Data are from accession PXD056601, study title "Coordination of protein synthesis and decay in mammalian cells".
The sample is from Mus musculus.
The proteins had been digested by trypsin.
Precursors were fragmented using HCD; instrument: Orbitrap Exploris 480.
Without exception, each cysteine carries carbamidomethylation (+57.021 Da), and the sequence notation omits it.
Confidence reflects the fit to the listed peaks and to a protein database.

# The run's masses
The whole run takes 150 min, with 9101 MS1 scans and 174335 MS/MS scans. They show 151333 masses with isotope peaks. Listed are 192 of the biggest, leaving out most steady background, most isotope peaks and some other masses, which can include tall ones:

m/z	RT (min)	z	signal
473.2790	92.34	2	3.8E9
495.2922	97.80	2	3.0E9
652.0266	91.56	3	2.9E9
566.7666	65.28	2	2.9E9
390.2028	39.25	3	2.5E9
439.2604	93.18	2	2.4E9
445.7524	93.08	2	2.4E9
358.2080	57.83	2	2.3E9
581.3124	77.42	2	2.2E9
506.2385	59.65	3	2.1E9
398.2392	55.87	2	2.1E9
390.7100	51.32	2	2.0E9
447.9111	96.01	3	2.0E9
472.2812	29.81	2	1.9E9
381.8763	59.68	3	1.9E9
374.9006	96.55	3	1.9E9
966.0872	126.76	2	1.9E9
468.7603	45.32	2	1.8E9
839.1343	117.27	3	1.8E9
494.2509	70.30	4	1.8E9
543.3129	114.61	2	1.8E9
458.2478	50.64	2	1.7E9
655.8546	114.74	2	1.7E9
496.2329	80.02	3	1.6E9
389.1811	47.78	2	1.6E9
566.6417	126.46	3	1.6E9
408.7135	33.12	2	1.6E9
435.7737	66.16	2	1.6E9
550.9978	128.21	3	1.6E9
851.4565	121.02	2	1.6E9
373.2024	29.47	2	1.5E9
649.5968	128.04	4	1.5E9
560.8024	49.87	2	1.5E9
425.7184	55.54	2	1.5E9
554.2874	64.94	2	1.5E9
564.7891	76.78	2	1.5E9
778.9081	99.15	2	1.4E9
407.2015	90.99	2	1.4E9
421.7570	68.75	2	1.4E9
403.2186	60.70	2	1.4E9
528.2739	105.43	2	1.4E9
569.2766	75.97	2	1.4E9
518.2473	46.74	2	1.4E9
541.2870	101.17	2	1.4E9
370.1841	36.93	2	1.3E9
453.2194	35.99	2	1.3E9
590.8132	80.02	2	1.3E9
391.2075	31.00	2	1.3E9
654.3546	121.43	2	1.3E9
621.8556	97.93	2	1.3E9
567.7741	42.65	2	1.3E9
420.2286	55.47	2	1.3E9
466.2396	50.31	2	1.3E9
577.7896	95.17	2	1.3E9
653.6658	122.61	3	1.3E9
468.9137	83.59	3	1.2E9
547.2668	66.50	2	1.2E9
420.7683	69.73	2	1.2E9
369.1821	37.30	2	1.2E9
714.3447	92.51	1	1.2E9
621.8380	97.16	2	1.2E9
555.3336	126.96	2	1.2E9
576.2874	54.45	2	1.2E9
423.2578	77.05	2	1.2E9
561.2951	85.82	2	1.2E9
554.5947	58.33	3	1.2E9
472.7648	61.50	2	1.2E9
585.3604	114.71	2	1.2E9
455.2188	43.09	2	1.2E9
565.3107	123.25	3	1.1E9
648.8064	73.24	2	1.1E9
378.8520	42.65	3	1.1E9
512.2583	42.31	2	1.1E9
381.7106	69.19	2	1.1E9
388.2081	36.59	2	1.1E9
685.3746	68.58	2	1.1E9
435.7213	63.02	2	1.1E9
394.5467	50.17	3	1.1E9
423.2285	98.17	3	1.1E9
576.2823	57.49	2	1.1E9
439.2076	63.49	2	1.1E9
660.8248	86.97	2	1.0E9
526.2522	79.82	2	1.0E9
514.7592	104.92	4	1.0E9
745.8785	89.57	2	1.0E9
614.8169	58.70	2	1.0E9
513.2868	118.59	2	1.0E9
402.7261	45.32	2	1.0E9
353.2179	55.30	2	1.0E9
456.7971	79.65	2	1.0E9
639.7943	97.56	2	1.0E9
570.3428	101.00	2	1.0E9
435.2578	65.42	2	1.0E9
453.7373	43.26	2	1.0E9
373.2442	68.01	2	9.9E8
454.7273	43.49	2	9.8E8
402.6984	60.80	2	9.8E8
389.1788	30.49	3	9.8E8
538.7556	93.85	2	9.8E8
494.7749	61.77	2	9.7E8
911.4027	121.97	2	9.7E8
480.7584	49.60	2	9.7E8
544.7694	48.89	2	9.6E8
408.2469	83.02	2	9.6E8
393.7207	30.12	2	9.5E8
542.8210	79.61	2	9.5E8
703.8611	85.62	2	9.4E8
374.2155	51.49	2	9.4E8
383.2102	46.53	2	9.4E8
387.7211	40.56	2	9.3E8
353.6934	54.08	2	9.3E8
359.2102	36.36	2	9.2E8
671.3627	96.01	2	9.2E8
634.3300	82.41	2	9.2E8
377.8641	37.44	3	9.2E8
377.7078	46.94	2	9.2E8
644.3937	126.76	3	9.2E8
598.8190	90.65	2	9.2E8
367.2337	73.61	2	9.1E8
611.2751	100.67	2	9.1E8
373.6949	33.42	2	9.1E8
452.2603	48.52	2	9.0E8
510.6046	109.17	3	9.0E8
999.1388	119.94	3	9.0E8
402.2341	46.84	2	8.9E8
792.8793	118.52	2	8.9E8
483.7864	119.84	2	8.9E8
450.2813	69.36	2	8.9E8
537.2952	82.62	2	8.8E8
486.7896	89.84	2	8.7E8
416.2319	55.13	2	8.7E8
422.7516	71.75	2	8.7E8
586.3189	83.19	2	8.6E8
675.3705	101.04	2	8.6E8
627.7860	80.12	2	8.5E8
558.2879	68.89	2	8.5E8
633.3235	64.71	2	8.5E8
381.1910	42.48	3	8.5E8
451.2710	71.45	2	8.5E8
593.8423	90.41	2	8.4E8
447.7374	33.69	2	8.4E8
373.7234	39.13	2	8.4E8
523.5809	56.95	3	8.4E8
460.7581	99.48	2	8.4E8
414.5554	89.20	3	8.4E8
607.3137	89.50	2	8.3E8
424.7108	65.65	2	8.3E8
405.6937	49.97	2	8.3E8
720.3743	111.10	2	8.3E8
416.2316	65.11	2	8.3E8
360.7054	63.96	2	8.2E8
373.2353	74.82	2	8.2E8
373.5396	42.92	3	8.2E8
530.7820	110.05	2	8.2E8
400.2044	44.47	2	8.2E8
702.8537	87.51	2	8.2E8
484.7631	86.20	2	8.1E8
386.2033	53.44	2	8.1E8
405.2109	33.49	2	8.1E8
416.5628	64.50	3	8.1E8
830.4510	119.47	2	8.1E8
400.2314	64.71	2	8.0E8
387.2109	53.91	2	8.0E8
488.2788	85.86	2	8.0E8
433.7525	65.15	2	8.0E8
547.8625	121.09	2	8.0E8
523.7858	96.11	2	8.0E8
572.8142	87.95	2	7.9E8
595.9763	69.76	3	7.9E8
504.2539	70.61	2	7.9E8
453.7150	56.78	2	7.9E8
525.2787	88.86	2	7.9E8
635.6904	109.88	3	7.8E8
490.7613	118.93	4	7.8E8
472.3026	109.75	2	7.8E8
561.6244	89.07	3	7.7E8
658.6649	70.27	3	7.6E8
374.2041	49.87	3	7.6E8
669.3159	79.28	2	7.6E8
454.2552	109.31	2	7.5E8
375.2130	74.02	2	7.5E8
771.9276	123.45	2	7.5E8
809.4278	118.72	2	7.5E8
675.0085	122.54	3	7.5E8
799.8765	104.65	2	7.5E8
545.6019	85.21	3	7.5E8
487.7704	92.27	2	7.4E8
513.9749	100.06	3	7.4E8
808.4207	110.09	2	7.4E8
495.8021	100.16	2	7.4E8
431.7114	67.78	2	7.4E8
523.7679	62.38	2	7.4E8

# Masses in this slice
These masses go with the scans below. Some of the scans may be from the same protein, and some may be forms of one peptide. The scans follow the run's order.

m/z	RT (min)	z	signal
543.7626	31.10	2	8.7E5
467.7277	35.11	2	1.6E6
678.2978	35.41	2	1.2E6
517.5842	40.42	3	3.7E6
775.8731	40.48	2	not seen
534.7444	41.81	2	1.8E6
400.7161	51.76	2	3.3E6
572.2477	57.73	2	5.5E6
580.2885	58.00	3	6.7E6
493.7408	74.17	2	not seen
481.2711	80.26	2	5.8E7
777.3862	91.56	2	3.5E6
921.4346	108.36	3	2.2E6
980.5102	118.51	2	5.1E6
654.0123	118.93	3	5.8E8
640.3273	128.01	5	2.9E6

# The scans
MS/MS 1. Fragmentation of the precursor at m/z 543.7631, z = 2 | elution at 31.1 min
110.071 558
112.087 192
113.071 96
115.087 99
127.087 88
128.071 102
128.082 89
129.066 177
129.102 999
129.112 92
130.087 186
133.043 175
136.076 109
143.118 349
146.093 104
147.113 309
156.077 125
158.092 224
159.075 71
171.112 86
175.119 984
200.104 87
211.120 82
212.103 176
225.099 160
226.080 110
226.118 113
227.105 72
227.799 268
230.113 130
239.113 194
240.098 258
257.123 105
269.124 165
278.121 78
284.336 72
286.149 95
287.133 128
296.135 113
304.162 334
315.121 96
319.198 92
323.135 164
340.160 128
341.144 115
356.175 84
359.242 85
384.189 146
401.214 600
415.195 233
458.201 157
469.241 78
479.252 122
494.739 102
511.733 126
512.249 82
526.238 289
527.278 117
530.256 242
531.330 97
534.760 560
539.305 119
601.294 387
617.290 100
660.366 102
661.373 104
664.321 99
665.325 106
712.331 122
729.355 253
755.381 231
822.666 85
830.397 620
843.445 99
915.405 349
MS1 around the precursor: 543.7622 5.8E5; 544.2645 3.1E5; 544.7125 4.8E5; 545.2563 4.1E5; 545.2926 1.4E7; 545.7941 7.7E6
Putative peptide: QQTQAEPER
Match confidence: 0.99
Close rivals: none
Peak assignments:
  175.12 y1
  304.16 y2
  401.21 y3
  530.26 y4
  601.29 y5
  729.36 y6
  830.40 y7
  257.12 b2
  158.09 y1-NH3
  286.15 y2-H2O
  287.13 y2-NH3
  384.19 y3-NH3
  512.25 y4-H2O
  712.33 y6-NH3
  356.18 y6-H2O++
  239.11 b2-H2O
  240.10 b2-NH3
  340.16 b3-H2O
  341.14 b3-NH3
  534.76 p-H2O++
  112.09 Imm-R-NH3
  129.11 Imm-R

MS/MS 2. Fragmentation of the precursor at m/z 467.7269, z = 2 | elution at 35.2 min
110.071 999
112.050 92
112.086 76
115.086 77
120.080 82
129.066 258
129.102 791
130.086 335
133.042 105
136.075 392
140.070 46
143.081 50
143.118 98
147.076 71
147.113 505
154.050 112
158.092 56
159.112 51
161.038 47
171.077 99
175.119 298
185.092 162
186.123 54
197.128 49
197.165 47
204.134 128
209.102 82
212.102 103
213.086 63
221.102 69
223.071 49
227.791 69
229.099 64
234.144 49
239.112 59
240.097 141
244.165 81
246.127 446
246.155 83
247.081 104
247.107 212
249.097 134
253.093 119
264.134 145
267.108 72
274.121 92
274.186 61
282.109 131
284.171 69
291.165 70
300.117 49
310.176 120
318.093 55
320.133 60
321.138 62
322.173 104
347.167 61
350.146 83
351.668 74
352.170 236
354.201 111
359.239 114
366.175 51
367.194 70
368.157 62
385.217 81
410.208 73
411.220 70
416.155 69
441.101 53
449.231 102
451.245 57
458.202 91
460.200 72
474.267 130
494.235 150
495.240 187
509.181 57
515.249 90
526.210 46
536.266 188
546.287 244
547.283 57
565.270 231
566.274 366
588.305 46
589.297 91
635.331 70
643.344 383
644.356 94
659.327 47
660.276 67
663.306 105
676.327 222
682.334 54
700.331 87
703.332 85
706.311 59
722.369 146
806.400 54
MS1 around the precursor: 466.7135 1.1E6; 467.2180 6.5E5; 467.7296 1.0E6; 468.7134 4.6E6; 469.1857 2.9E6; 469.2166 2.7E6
Putative peptide: DPSVSSASGK
Match confidence: 0.99
Close rivals: none
Peak assignments:
  147.11 y1
  204.13 y2
  291.17 y3
  449.23 y5
  536.27 y6
  635.33 y7
  722.37 y8
  410.21 y9++
  213.09 b2
  300.12 b3
  129.10 y1-H2O
  130.09 y1-NH3
  186.12 y2-H2O
  282.11 b3-H2O
  185.09 a2

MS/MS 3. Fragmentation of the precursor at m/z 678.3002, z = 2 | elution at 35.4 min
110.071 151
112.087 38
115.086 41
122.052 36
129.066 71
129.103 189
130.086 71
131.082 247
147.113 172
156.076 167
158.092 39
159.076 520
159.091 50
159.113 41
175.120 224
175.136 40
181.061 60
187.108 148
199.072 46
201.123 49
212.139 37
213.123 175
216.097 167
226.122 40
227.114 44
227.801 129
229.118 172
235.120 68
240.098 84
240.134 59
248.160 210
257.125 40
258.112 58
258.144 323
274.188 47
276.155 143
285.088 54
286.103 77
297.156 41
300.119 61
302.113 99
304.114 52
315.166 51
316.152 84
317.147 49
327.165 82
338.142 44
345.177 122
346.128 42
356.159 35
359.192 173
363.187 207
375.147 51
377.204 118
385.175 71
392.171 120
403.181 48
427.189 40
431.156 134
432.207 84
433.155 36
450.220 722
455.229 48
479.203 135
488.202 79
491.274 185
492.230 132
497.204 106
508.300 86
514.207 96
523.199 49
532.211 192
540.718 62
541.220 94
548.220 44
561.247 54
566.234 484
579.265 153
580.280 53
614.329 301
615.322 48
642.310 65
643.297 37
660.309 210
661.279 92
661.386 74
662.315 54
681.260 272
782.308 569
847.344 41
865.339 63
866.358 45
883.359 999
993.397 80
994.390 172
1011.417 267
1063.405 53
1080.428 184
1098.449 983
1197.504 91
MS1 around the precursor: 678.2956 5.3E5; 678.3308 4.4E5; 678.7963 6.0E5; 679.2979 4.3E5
Putative peptide: SAVSQTTDSSGCR
Match confidence: 0.90
Close rivals: none
Peak assignments:
  175.12 y1
  392.17 y3
  479.20 y4
  566.23 y5
  681.26 y6
  782.31 y7
  883.36 y8
  1011.42 y9
  1098.45 y10
  159.08 b2
  258.14 b3
  345.18 b4
  158.09 y1-NH3
  375.15 y3-NH3
  548.22 y5-H2O
  865.34 y8-H2O
  993.40 y9-H2O
  994.39 y9-NH3
  497.20 y9-H2O++
  1080.43 y10-H2O
  540.72 y10-H2O++
  541.22 y10-NH3++
  240.13 b3-H2O
  327.17 b4-H2O
  455.23 b5-H2O
  131.08 a2
  159.11 int VS-CO
  187.11 int VS
  216.10 int SQ
  286.10 int TDS-H2O
  297.16 int VSQ-H2O
  304.11 int TDS
  315.17 int VSQ
  317.15 int SQT
  112.09 Imm-R-NH3

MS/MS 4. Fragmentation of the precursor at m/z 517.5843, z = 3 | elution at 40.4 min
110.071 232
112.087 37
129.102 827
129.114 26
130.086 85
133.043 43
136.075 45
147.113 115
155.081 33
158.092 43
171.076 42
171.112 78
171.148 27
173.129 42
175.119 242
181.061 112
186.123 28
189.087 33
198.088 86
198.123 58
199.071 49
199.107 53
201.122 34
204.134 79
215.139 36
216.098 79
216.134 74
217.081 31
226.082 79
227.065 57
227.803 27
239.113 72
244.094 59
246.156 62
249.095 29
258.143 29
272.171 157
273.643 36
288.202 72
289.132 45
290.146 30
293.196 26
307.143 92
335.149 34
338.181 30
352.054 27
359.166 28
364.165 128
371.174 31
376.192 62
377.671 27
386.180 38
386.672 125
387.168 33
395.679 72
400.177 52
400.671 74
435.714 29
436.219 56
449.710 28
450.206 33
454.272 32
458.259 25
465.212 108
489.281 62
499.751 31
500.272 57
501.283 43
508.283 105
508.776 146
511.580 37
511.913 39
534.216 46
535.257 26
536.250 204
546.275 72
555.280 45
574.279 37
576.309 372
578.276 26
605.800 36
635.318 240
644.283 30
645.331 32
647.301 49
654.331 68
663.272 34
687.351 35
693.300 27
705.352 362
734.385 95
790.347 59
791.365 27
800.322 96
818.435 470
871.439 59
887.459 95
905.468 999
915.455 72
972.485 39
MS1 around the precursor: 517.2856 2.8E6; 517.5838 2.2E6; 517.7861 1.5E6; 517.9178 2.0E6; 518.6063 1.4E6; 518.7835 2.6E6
Putative peptide: QDPTHTHVVATCGK
Match confidence: 0.99
Close rivals: none
Peak assignments:
  147.11 y1
  204.13 y2
  364.17 y3
  465.21 y4
  536.25 y5
  635.32 y6
  734.39 y7
  871.44 y8
  972.49 y9
  555.28 y10++
  605.80 y11++
  654.33 y12++
  244.09 b2
  129.10 y1-H2O
  130.09 y1-NH3
  186.12 y2-H2O
  546.28 y10-H2O++
  645.33 y12-H2O++
  226.08 b2-H2O
  227.07 b2-NH3
  663.27 b6-NH3
  400.18 b7-H2O++
  400.67 b7-NH3++
  449.71 b8-H2O++
  450.21 b8-NH3++
  535.26 b10-NH3++
  216.10 a2
  511.58 p-H2O+++
  511.91 p-NH3+++
  338.18 int THV
  110.07 Imm-H
  133.04 Imm-C(cam)
Probable second peptide in the scan: KSLESINSR, charge 2, m/z 517.29; its peaks: y1 175.12, b2 216.13, y3 376.19, b4 458.26, y4 489.28, y5 576.31, y6 705.35, y7 818.44, y8 905.47

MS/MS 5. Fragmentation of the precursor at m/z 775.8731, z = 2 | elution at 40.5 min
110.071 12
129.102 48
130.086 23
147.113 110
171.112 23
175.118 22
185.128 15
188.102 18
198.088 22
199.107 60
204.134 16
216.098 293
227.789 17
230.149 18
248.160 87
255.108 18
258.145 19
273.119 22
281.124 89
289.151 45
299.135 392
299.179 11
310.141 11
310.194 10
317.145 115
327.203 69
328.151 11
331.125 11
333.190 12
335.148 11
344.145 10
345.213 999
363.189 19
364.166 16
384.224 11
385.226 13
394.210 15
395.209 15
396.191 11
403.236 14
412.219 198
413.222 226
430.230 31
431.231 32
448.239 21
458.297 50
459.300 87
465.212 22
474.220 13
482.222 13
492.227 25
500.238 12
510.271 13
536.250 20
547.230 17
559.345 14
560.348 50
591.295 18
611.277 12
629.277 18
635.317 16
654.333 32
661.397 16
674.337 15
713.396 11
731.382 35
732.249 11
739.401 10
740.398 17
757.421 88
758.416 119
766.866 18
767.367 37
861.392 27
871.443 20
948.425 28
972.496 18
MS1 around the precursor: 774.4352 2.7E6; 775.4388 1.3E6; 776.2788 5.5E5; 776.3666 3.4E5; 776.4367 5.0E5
Same neutral mass as scan 4, in a different charge state and at about the same time. Shared peaks include scan 4's y2, y3, y4, y5, y6, y8, y9 and y12++.
Putative peptide: QDPTHTHVVATCGK
Match confidence: 0.99
Close rivals: none
Peak assignments:
  147.11 y1
  204.13 y2
  364.17 y3
  465.21 y4
  536.25 y5
  635.32 y6
  871.44 y8
  972.50 y9
  654.33 y12++
  129.10 y1-H2O
  130.09 y1-NH3
  216.10 a2
  766.87 p-H2O++
  110.07 Imm-H
Probable second peptide in the scan: SQDATVSPGSEQSEK, charge 2, m/z 775.35; its peaks: b3 331.13, y3 363.19, y8 861.39, y9 948.43

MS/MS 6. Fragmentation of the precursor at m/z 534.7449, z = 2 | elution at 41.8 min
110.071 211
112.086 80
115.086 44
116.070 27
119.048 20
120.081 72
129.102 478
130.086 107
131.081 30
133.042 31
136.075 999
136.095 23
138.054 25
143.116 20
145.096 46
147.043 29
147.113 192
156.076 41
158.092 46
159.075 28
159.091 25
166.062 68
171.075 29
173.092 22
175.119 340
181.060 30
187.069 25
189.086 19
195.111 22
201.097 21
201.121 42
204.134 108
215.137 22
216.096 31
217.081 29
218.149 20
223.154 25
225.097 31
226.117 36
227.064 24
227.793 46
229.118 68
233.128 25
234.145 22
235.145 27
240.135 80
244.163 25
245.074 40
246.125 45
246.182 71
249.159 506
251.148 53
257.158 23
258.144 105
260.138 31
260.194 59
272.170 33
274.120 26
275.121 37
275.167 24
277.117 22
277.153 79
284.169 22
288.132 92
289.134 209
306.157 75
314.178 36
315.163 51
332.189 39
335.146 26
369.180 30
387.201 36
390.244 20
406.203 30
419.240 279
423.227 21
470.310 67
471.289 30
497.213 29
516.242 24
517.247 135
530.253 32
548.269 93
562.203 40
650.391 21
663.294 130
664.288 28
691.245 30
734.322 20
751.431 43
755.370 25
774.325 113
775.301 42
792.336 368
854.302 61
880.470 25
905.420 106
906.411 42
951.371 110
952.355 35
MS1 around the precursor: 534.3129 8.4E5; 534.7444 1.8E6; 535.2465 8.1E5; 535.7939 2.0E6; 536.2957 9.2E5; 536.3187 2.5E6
Putative peptide: YLEDESQGK
Match confidence: 0.99
Close rivals: none
Peak assignments:
  147.11 y1
  204.13 y2
  332.19 y3
  548.27 y5
  663.29 y6
  792.34 y7
  905.42 y8
  277.15 b2
  129.10 y1-H2O
  130.09 y1-NH3
  315.16 y3-NH3
  530.25 y5-H2O
  774.33 y7-H2O
  249.16 a2
  136.08 Imm-Y

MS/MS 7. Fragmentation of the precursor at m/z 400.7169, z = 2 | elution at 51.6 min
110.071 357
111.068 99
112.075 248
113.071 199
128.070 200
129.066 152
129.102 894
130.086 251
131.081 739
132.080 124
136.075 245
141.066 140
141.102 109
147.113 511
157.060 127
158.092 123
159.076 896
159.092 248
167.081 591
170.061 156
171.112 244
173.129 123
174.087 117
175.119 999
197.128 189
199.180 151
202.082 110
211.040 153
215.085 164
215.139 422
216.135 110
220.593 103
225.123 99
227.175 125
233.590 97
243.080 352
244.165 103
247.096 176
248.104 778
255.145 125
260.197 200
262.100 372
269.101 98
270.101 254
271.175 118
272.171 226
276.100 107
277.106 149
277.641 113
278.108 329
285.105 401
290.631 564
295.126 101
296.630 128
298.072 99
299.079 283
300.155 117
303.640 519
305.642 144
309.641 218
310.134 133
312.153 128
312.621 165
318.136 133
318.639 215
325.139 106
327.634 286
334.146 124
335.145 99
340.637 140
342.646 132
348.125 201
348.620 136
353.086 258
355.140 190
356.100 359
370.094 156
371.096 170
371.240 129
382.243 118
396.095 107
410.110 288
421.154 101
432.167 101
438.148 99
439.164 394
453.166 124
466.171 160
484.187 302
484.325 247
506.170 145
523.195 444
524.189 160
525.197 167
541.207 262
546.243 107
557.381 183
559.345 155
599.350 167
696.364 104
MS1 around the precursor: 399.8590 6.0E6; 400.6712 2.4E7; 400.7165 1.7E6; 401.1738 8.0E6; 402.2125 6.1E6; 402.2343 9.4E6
Putative peptide: NSDLVPR
Match confidence: 0.90
Close rivals: none
Peak assignments:
  175.12 y1
  272.17 y2
  371.24 y3
  484.33 y4
  599.35 y5
  202.08 b2
  158.09 y1-NH3
  255.15 y2-NH3
  174.09 a2

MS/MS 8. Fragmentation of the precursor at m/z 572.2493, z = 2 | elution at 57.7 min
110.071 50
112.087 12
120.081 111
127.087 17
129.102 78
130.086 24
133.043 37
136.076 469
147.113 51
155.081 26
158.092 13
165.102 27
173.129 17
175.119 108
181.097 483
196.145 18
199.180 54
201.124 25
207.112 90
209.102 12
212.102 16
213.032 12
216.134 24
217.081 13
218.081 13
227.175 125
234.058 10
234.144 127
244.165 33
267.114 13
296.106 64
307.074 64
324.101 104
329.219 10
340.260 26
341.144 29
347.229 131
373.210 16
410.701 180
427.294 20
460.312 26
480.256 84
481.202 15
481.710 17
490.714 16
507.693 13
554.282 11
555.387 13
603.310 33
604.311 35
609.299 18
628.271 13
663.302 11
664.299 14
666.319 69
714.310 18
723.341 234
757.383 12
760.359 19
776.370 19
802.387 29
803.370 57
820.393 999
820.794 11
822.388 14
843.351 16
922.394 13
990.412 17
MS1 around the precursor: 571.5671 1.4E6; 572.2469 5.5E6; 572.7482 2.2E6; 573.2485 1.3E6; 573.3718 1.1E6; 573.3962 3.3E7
Putative peptide: YCPGGEGTFR
Match confidence: 0.99
Close rivals: none
Peak assignments:
  175.12 y1
  480.26 y4
  609.30 y5
  666.32 y6
  723.34 y7
  820.39 y8
  410.70 y8++
  490.71 y9++
  324.10 b2
  158.09 y1-NH3
  802.39 y8-H2O
  803.37 y8-NH3
  481.71 y9-H2O++
  296.11 a2
  127.09 int PG-CO
  155.08 int PG
  212.10 int PGG
  341.14 int PGGE
  112.09 Imm-R-NH3
  120.08 Imm-F
  133.04 Imm-C(cam)
  136.08 Imm-Y

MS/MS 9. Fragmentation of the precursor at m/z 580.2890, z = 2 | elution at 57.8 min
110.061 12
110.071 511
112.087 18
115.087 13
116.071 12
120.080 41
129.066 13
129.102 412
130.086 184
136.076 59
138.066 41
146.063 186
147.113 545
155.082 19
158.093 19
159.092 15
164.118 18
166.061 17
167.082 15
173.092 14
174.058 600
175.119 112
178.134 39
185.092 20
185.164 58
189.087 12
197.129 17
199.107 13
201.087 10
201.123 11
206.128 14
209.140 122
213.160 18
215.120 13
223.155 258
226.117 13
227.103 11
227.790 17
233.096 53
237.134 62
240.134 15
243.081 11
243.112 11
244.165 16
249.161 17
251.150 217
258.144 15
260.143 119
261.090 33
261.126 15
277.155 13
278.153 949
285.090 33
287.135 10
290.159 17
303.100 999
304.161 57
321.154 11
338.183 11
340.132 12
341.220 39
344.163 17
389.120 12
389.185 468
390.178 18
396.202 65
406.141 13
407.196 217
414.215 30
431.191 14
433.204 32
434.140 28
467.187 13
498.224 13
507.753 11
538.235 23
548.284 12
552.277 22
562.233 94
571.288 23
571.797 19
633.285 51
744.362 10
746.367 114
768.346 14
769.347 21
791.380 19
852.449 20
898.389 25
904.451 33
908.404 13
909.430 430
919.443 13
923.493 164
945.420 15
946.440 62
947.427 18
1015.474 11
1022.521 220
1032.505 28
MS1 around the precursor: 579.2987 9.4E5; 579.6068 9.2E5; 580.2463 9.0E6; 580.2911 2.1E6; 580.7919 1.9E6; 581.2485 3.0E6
Putative peptide: HLYLAEEER
Match confidence: 0.99
Close rivals: none
Peak assignments:
  175.12 y1
  304.16 y2
  433.20 y3
  633.29 y5
  746.37 y6
  909.43 y7
  1022.52 y8
  251.15 b2
  414.22 b3
  158.09 y1-NH3
  287.14 y2-NH3
  396.20 b3-H2O
  223.16 a2
  571.29 p-H2O++
  110.07 Imm-H
  112.09 Imm-R-NH3
  136.08 Imm-Y

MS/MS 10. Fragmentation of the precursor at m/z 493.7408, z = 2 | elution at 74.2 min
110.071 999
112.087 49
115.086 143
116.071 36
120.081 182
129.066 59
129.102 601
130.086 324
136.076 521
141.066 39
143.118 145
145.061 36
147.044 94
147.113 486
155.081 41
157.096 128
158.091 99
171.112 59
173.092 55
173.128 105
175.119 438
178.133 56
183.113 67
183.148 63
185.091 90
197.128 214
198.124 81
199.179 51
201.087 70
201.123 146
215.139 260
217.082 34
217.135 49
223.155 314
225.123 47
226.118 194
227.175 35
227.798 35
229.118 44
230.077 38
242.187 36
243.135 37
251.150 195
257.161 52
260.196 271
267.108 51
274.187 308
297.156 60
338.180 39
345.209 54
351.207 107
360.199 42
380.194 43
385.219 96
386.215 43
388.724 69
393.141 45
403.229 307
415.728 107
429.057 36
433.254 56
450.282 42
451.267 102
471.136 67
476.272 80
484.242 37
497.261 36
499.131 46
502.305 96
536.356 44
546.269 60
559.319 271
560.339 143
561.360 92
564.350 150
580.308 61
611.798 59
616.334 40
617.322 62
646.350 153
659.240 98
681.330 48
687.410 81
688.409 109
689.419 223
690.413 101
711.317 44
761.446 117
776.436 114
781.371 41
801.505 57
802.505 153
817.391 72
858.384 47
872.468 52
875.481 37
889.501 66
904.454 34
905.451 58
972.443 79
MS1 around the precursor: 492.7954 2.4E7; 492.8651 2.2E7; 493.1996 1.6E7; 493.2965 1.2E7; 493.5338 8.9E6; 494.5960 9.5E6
Putative peptide: KFEFEMR
Match confidence: 0.90
Close rivals: none
Peak assignments:
  175.12 y1
  711.32 y5
  858.38 y6
  681.33 b5
  158.09 y1-NH3
  112.09 Imm-R-NH3
  120.08 Imm-F
Probable second peptide in the scan: HISLLHEYNDIK, charge 3, m/z 494.60; its peaks: y1 147.11, b2 251.15, y2 260.20, b3 338.18, b4 451.27, b5 564.35, y6 781.37

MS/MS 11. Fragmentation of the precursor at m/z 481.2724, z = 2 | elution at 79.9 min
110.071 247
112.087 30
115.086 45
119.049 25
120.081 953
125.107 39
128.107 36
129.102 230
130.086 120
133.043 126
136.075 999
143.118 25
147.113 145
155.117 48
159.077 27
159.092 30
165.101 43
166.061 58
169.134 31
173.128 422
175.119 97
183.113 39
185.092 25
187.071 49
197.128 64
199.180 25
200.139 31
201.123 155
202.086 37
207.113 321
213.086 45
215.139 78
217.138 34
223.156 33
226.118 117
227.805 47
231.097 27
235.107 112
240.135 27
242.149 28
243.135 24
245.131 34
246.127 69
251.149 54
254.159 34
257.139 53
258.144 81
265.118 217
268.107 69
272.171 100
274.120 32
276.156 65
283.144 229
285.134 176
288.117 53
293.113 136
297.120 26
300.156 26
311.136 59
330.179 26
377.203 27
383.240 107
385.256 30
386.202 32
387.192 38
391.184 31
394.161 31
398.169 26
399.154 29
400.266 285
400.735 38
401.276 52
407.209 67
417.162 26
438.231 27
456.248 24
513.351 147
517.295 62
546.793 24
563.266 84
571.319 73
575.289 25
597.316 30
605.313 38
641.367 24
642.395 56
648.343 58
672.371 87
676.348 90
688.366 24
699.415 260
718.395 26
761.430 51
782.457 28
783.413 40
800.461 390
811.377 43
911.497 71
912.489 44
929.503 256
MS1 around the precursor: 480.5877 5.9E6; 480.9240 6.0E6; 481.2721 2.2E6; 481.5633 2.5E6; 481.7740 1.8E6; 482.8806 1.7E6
Putative peptide: SIIMLQEK
Match confidence: 0.90
Close rivals: none
Peak assignments:
  147.11 y1
  276.16 y2
  517.30 y4
  648.34 y5
  761.43 y6
  201.12 b2
  129.10 y1-H2O
  130.09 y1-NH3
  258.14 y2-H2O
  386.20 y3-H2O
  387.19 y3-NH3
  183.11 b2-H2O
  173.13 a2
Probable second peptide in the scan: LSFYETGEIPRK, charge 3, m/z 480.59; its peaks: y3 400.27, y4 513.35, y5 642.40, y6 699.42, y7 800.46, y8 929.50

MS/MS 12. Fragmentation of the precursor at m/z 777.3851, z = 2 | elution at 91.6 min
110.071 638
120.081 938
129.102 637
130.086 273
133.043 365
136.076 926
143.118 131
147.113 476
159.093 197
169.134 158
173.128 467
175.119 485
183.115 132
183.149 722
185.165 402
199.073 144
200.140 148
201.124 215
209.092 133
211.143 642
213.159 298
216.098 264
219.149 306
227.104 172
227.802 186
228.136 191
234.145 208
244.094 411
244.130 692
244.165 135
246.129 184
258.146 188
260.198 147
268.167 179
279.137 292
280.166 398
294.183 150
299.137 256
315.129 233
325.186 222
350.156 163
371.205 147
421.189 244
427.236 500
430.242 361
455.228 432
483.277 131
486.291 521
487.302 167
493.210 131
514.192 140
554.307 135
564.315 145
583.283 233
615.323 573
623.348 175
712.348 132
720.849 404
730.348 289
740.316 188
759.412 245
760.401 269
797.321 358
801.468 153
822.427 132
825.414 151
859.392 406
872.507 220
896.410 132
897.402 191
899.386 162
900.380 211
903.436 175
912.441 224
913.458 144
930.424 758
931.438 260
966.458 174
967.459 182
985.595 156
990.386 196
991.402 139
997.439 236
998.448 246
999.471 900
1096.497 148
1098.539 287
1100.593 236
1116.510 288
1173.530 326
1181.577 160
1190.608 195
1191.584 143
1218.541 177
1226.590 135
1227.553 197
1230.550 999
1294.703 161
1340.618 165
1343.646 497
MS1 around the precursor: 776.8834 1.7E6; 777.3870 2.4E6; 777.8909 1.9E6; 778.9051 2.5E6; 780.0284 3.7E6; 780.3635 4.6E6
Putative peptide: LPLGGWAEDGQPASR
Match confidence: 0.99
Close rivals: none
Peak assignments:
  175.12 y1
  430.24 y4
  615.32 y6
  730.35 y7
  859.39 y8
  930.42 y9
  1116.51 y10
  1173.53 y11
  1230.55 y12
  1343.65 y13
  720.85 y14++
  211.14 b2
  421.19 y8-H2O++
  183.15 a2
  228.14 int LGG
  268.17 int PLG
  325.19 int PLGG
  159.09 Imm-W

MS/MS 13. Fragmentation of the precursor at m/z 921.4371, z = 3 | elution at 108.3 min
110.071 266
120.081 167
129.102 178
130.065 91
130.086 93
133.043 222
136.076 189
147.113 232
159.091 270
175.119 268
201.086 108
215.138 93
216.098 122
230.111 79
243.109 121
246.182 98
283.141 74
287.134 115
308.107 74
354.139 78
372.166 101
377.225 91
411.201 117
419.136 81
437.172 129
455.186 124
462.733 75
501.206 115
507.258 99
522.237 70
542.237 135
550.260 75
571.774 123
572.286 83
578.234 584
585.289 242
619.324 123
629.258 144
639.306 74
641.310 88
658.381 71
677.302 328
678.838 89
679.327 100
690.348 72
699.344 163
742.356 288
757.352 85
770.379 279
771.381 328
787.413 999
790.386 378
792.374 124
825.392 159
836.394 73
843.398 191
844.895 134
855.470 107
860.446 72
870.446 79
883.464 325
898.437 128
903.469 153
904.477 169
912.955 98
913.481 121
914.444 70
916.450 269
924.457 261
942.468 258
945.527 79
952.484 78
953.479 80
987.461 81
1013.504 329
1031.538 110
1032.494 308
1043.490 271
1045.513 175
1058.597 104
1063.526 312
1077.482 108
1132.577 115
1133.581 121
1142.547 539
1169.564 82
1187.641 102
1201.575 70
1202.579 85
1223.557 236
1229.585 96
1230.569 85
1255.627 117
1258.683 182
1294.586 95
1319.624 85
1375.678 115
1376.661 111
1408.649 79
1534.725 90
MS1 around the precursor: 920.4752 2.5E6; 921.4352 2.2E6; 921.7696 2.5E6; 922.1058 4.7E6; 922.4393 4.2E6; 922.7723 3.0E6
Putative peptide: REEAVNALCWGTGGETQILVGCADR
Match confidence: 0.99
Close rivals: none
Peak assignments:
  175.12 y1
  578.23 y5
  677.30 y6
  790.39 y7
  903.47 y8
  1031.54 y9
  1132.58 y10
  1375.68 y13
  1032.49 y19++
  585.29 b5
  699.34 b6
  770.38 b7
  883.46 b8
  1043.49 b9
  1229.59 b10
  1201.58 b22++
  1294.59 b24++
  1013.50 y9-H2O
  507.26 y9-H2O++
  679.33 y13-H2O++
  1230.57 y23-NH3++
  855.47 a8
  216.10 int GTG
  133.04 Imm-C(cam)
  159.09 Imm-W
  904.48 y8 13C
  1133.58 y10 13C
Probable second peptide in the scan: AYHEQLTVAEITNACFEPANQMVK, charge 3, m/z 922.11; its peaks: y1 147.11, y2 246.18, b3 372.17, b4 501.21, y5 619.32, b6 742.36, y7 787.41, b7 843.40, y8 916.45, b8 942.47, y9 1063.53, b10 1142.55, y10 1223.56, b11 1255.63

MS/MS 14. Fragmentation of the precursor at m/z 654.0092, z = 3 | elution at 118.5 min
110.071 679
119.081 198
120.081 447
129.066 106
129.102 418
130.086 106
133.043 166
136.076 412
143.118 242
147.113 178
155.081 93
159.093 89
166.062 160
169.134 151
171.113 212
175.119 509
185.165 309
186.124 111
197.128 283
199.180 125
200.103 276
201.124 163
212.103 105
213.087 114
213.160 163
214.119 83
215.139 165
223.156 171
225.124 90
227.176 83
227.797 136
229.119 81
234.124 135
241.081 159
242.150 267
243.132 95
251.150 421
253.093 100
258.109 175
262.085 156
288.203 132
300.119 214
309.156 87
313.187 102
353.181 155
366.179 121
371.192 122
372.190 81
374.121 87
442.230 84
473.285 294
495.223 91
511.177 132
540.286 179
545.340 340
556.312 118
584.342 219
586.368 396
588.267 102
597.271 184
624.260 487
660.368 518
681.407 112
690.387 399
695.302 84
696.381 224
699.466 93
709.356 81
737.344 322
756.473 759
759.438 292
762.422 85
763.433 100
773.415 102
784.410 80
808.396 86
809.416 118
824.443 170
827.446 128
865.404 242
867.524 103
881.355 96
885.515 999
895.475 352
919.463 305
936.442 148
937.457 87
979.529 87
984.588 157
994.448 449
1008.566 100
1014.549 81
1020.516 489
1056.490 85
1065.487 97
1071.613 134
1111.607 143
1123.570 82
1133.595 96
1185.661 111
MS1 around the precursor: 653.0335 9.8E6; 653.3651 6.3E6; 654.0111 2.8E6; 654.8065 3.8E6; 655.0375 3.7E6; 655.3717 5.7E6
Putative peptide: GLAQADGTLITCVDSGILR
Match confidence: 0.99
Close rivals: none
Peak assignments:
  175.12 y1
  288.20 y2
  545.34 y5
  660.37 y6
  759.44 y7
  919.46 y8
  1020.52 y9
  1133.60 y10
  171.11 b2
  242.15 b3
  353.18 b4-NH3
  809.42 b9-H2O
  143.12 a2
  313.19 int LAQ
  133.04 Imm-C(cam)

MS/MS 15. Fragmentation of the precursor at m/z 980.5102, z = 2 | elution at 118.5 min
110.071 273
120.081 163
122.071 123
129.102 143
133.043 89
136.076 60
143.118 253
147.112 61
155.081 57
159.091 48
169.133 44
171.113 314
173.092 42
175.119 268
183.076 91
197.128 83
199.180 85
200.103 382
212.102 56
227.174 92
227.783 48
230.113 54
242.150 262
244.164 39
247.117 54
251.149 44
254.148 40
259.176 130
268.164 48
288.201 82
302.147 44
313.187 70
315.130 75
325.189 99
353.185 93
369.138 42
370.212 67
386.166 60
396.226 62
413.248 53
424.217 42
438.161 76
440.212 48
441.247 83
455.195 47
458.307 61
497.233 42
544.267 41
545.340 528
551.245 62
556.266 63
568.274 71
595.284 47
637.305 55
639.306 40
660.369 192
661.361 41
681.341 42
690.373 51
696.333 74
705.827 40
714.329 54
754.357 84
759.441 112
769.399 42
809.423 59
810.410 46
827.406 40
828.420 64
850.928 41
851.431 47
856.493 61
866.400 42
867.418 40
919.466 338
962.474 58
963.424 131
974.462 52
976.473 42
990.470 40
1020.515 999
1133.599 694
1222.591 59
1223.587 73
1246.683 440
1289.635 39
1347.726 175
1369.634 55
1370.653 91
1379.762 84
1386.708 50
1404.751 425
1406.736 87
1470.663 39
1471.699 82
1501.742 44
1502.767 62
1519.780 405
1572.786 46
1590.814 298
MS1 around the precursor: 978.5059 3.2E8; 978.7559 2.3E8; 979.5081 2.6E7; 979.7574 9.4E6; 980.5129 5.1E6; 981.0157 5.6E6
The same neutral mass as scan 14, at another charge and at about the same time. Shared peaks include that scan's y1, y2, y5, y6, y7, y8, y9 and y10.
Putative peptide: GLAQADGTLITCVDSGILR
Match confidence: 0.99
Close rivals: none
Peak assignments:
  175.12 y1
  288.20 y2
  458.31 y4
  545.34 y5
  660.37 y6
  759.44 y7
  919.47 y8
  1020.52 y9
  1133.60 y10
  1246.68 y11
  1347.73 y12
  1404.75 y13
  1519.78 y14
  1590.81 y15
  171.11 b2
  242.15 b3
  370.21 b4
  441.25 b5
  850.93 y16-H2O++
  851.43 y16-NH3++
  353.19 b4-NH3
  424.22 b5-NH3
  595.28 b7-H2O
  696.33 b8-H2O
  143.12 a2
  413.25 a5
  199.18 int LI-CO
  200.10 int AQ
  227.17 int LI
  313.19 int LAQ
  315.13 int QAD
  386.17 int AQAD
  133.04 Imm-C(cam)

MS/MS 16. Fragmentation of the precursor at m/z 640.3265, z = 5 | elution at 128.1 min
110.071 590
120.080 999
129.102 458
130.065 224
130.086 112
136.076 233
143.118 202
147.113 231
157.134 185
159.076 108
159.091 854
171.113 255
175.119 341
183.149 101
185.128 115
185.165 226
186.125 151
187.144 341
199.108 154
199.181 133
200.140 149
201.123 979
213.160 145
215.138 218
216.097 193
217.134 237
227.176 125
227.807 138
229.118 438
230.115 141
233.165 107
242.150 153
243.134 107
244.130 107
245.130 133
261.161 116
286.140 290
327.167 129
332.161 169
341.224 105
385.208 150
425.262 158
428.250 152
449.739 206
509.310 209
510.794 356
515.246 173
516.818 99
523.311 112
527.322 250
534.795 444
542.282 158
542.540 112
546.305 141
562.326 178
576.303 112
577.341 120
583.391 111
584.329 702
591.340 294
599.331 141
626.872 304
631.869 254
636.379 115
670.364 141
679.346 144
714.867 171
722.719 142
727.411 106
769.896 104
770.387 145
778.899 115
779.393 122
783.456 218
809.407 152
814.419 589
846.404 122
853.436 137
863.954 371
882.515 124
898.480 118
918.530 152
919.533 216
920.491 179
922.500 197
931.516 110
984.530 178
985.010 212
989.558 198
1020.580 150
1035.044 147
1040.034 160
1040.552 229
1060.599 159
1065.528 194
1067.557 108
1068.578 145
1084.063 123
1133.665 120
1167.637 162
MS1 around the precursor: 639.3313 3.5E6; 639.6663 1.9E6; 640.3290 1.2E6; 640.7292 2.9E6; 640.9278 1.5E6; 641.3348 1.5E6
Putative peptide: DLSQAPFSWPTGALVAQACHAATAALHLHR
Match confidence: 0.99
Close rivals: none
Peak assignments:
  175.12 y1
  425.26 y3
  562.33 y4
  918.53 y8
  989.56 y9
  1060.60 y10
  599.33 y11++
  679.35 y12++
  714.87 y13++
  778.90 y14++
  814.42 y15++
  863.95 y16++
  576.30 y16+++
  920.49 y17++
  984.53 y19++
  1035.04 y20++
  722.72 y21+++
  229.12 b2
  515.25 b5
  846.40 b8
  769.90 y14-H2O++
  770.39 y14-NH3++
  201.12 a2
  230.12 int TGA
  242.15 int GAL
  244.13 int AAT
  327.17 int PTGA
  332.16 int PFS
  110.07 Imm-H
  120.08 Imm-F
  159.09 Imm-W

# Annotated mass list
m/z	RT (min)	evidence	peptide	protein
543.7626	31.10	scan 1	QQTQAEPER	Atg9a
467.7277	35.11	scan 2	DPSVSSASGK	Rapgef1
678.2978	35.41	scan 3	SAVSQTTDSSGCR	Rapgef1
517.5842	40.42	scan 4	QDPTHTHVVATCGK	Wdr74
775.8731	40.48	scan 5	QDPTHTHVVATCGK	Wdr74
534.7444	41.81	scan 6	YLEDESQGK	R3hdm4
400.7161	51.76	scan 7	NSDLVPR	R3hdm4
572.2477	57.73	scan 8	YCPGGEGTFR	Wdr74
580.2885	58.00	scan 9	HLYLAEEER	Ccdc59
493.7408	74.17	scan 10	KFEFEMR	Ccdc59
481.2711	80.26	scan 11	SIIMLQEK	Rapgef1
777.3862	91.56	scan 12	LPLGGWAEDGQPASR	Atg9a
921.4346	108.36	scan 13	REEAVNALCWGTGGETQILVGCADR	Wdr74
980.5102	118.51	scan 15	GLAQADGTLITCVDSGILR	Wdr74
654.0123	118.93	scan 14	GLAQADGTLITCVDSGILR	Wdr74
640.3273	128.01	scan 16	DLSQAPFSWPTGALVAQACHAATAALHLHR	Ptrhd1

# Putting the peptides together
- Scans 1 and 12: 2 peptides of Autophagy-related protein 9A (Atg9a, Q68FE2). These scans cover residues 719-727 and 804-818 of its 839 residues.
- Scans 2, 3 and 11: 3 peptides of CRK SH3-binding GNRP (Rapgef1, Q3UHC1). These scans cover residues 473-485, 778-787 and 1042-1049 of its 1224 residues.
- Scans 4, 5, 8, 13, 14 and 15: 4 peptides of WD repeat-containing protein 74 (Wdr74, Q8VCG3). These scans cover residues 41-65, 82-110 and 138-151 of its 384 residues.
- Scans 6 and 7: 2 peptides of R3H domain-containing protein 4 (R3hdm4, Q4VBF2). These scans cover residues 54-60 and 132-140 of its 262 residues.
- Scans 9 and 10: 2 peptides of Thyroid transcription factor 1-associated protein 26 (Ccdc59, Q8R2N0). These scans cover residues 95-103 and 186-192 of its 240 residues.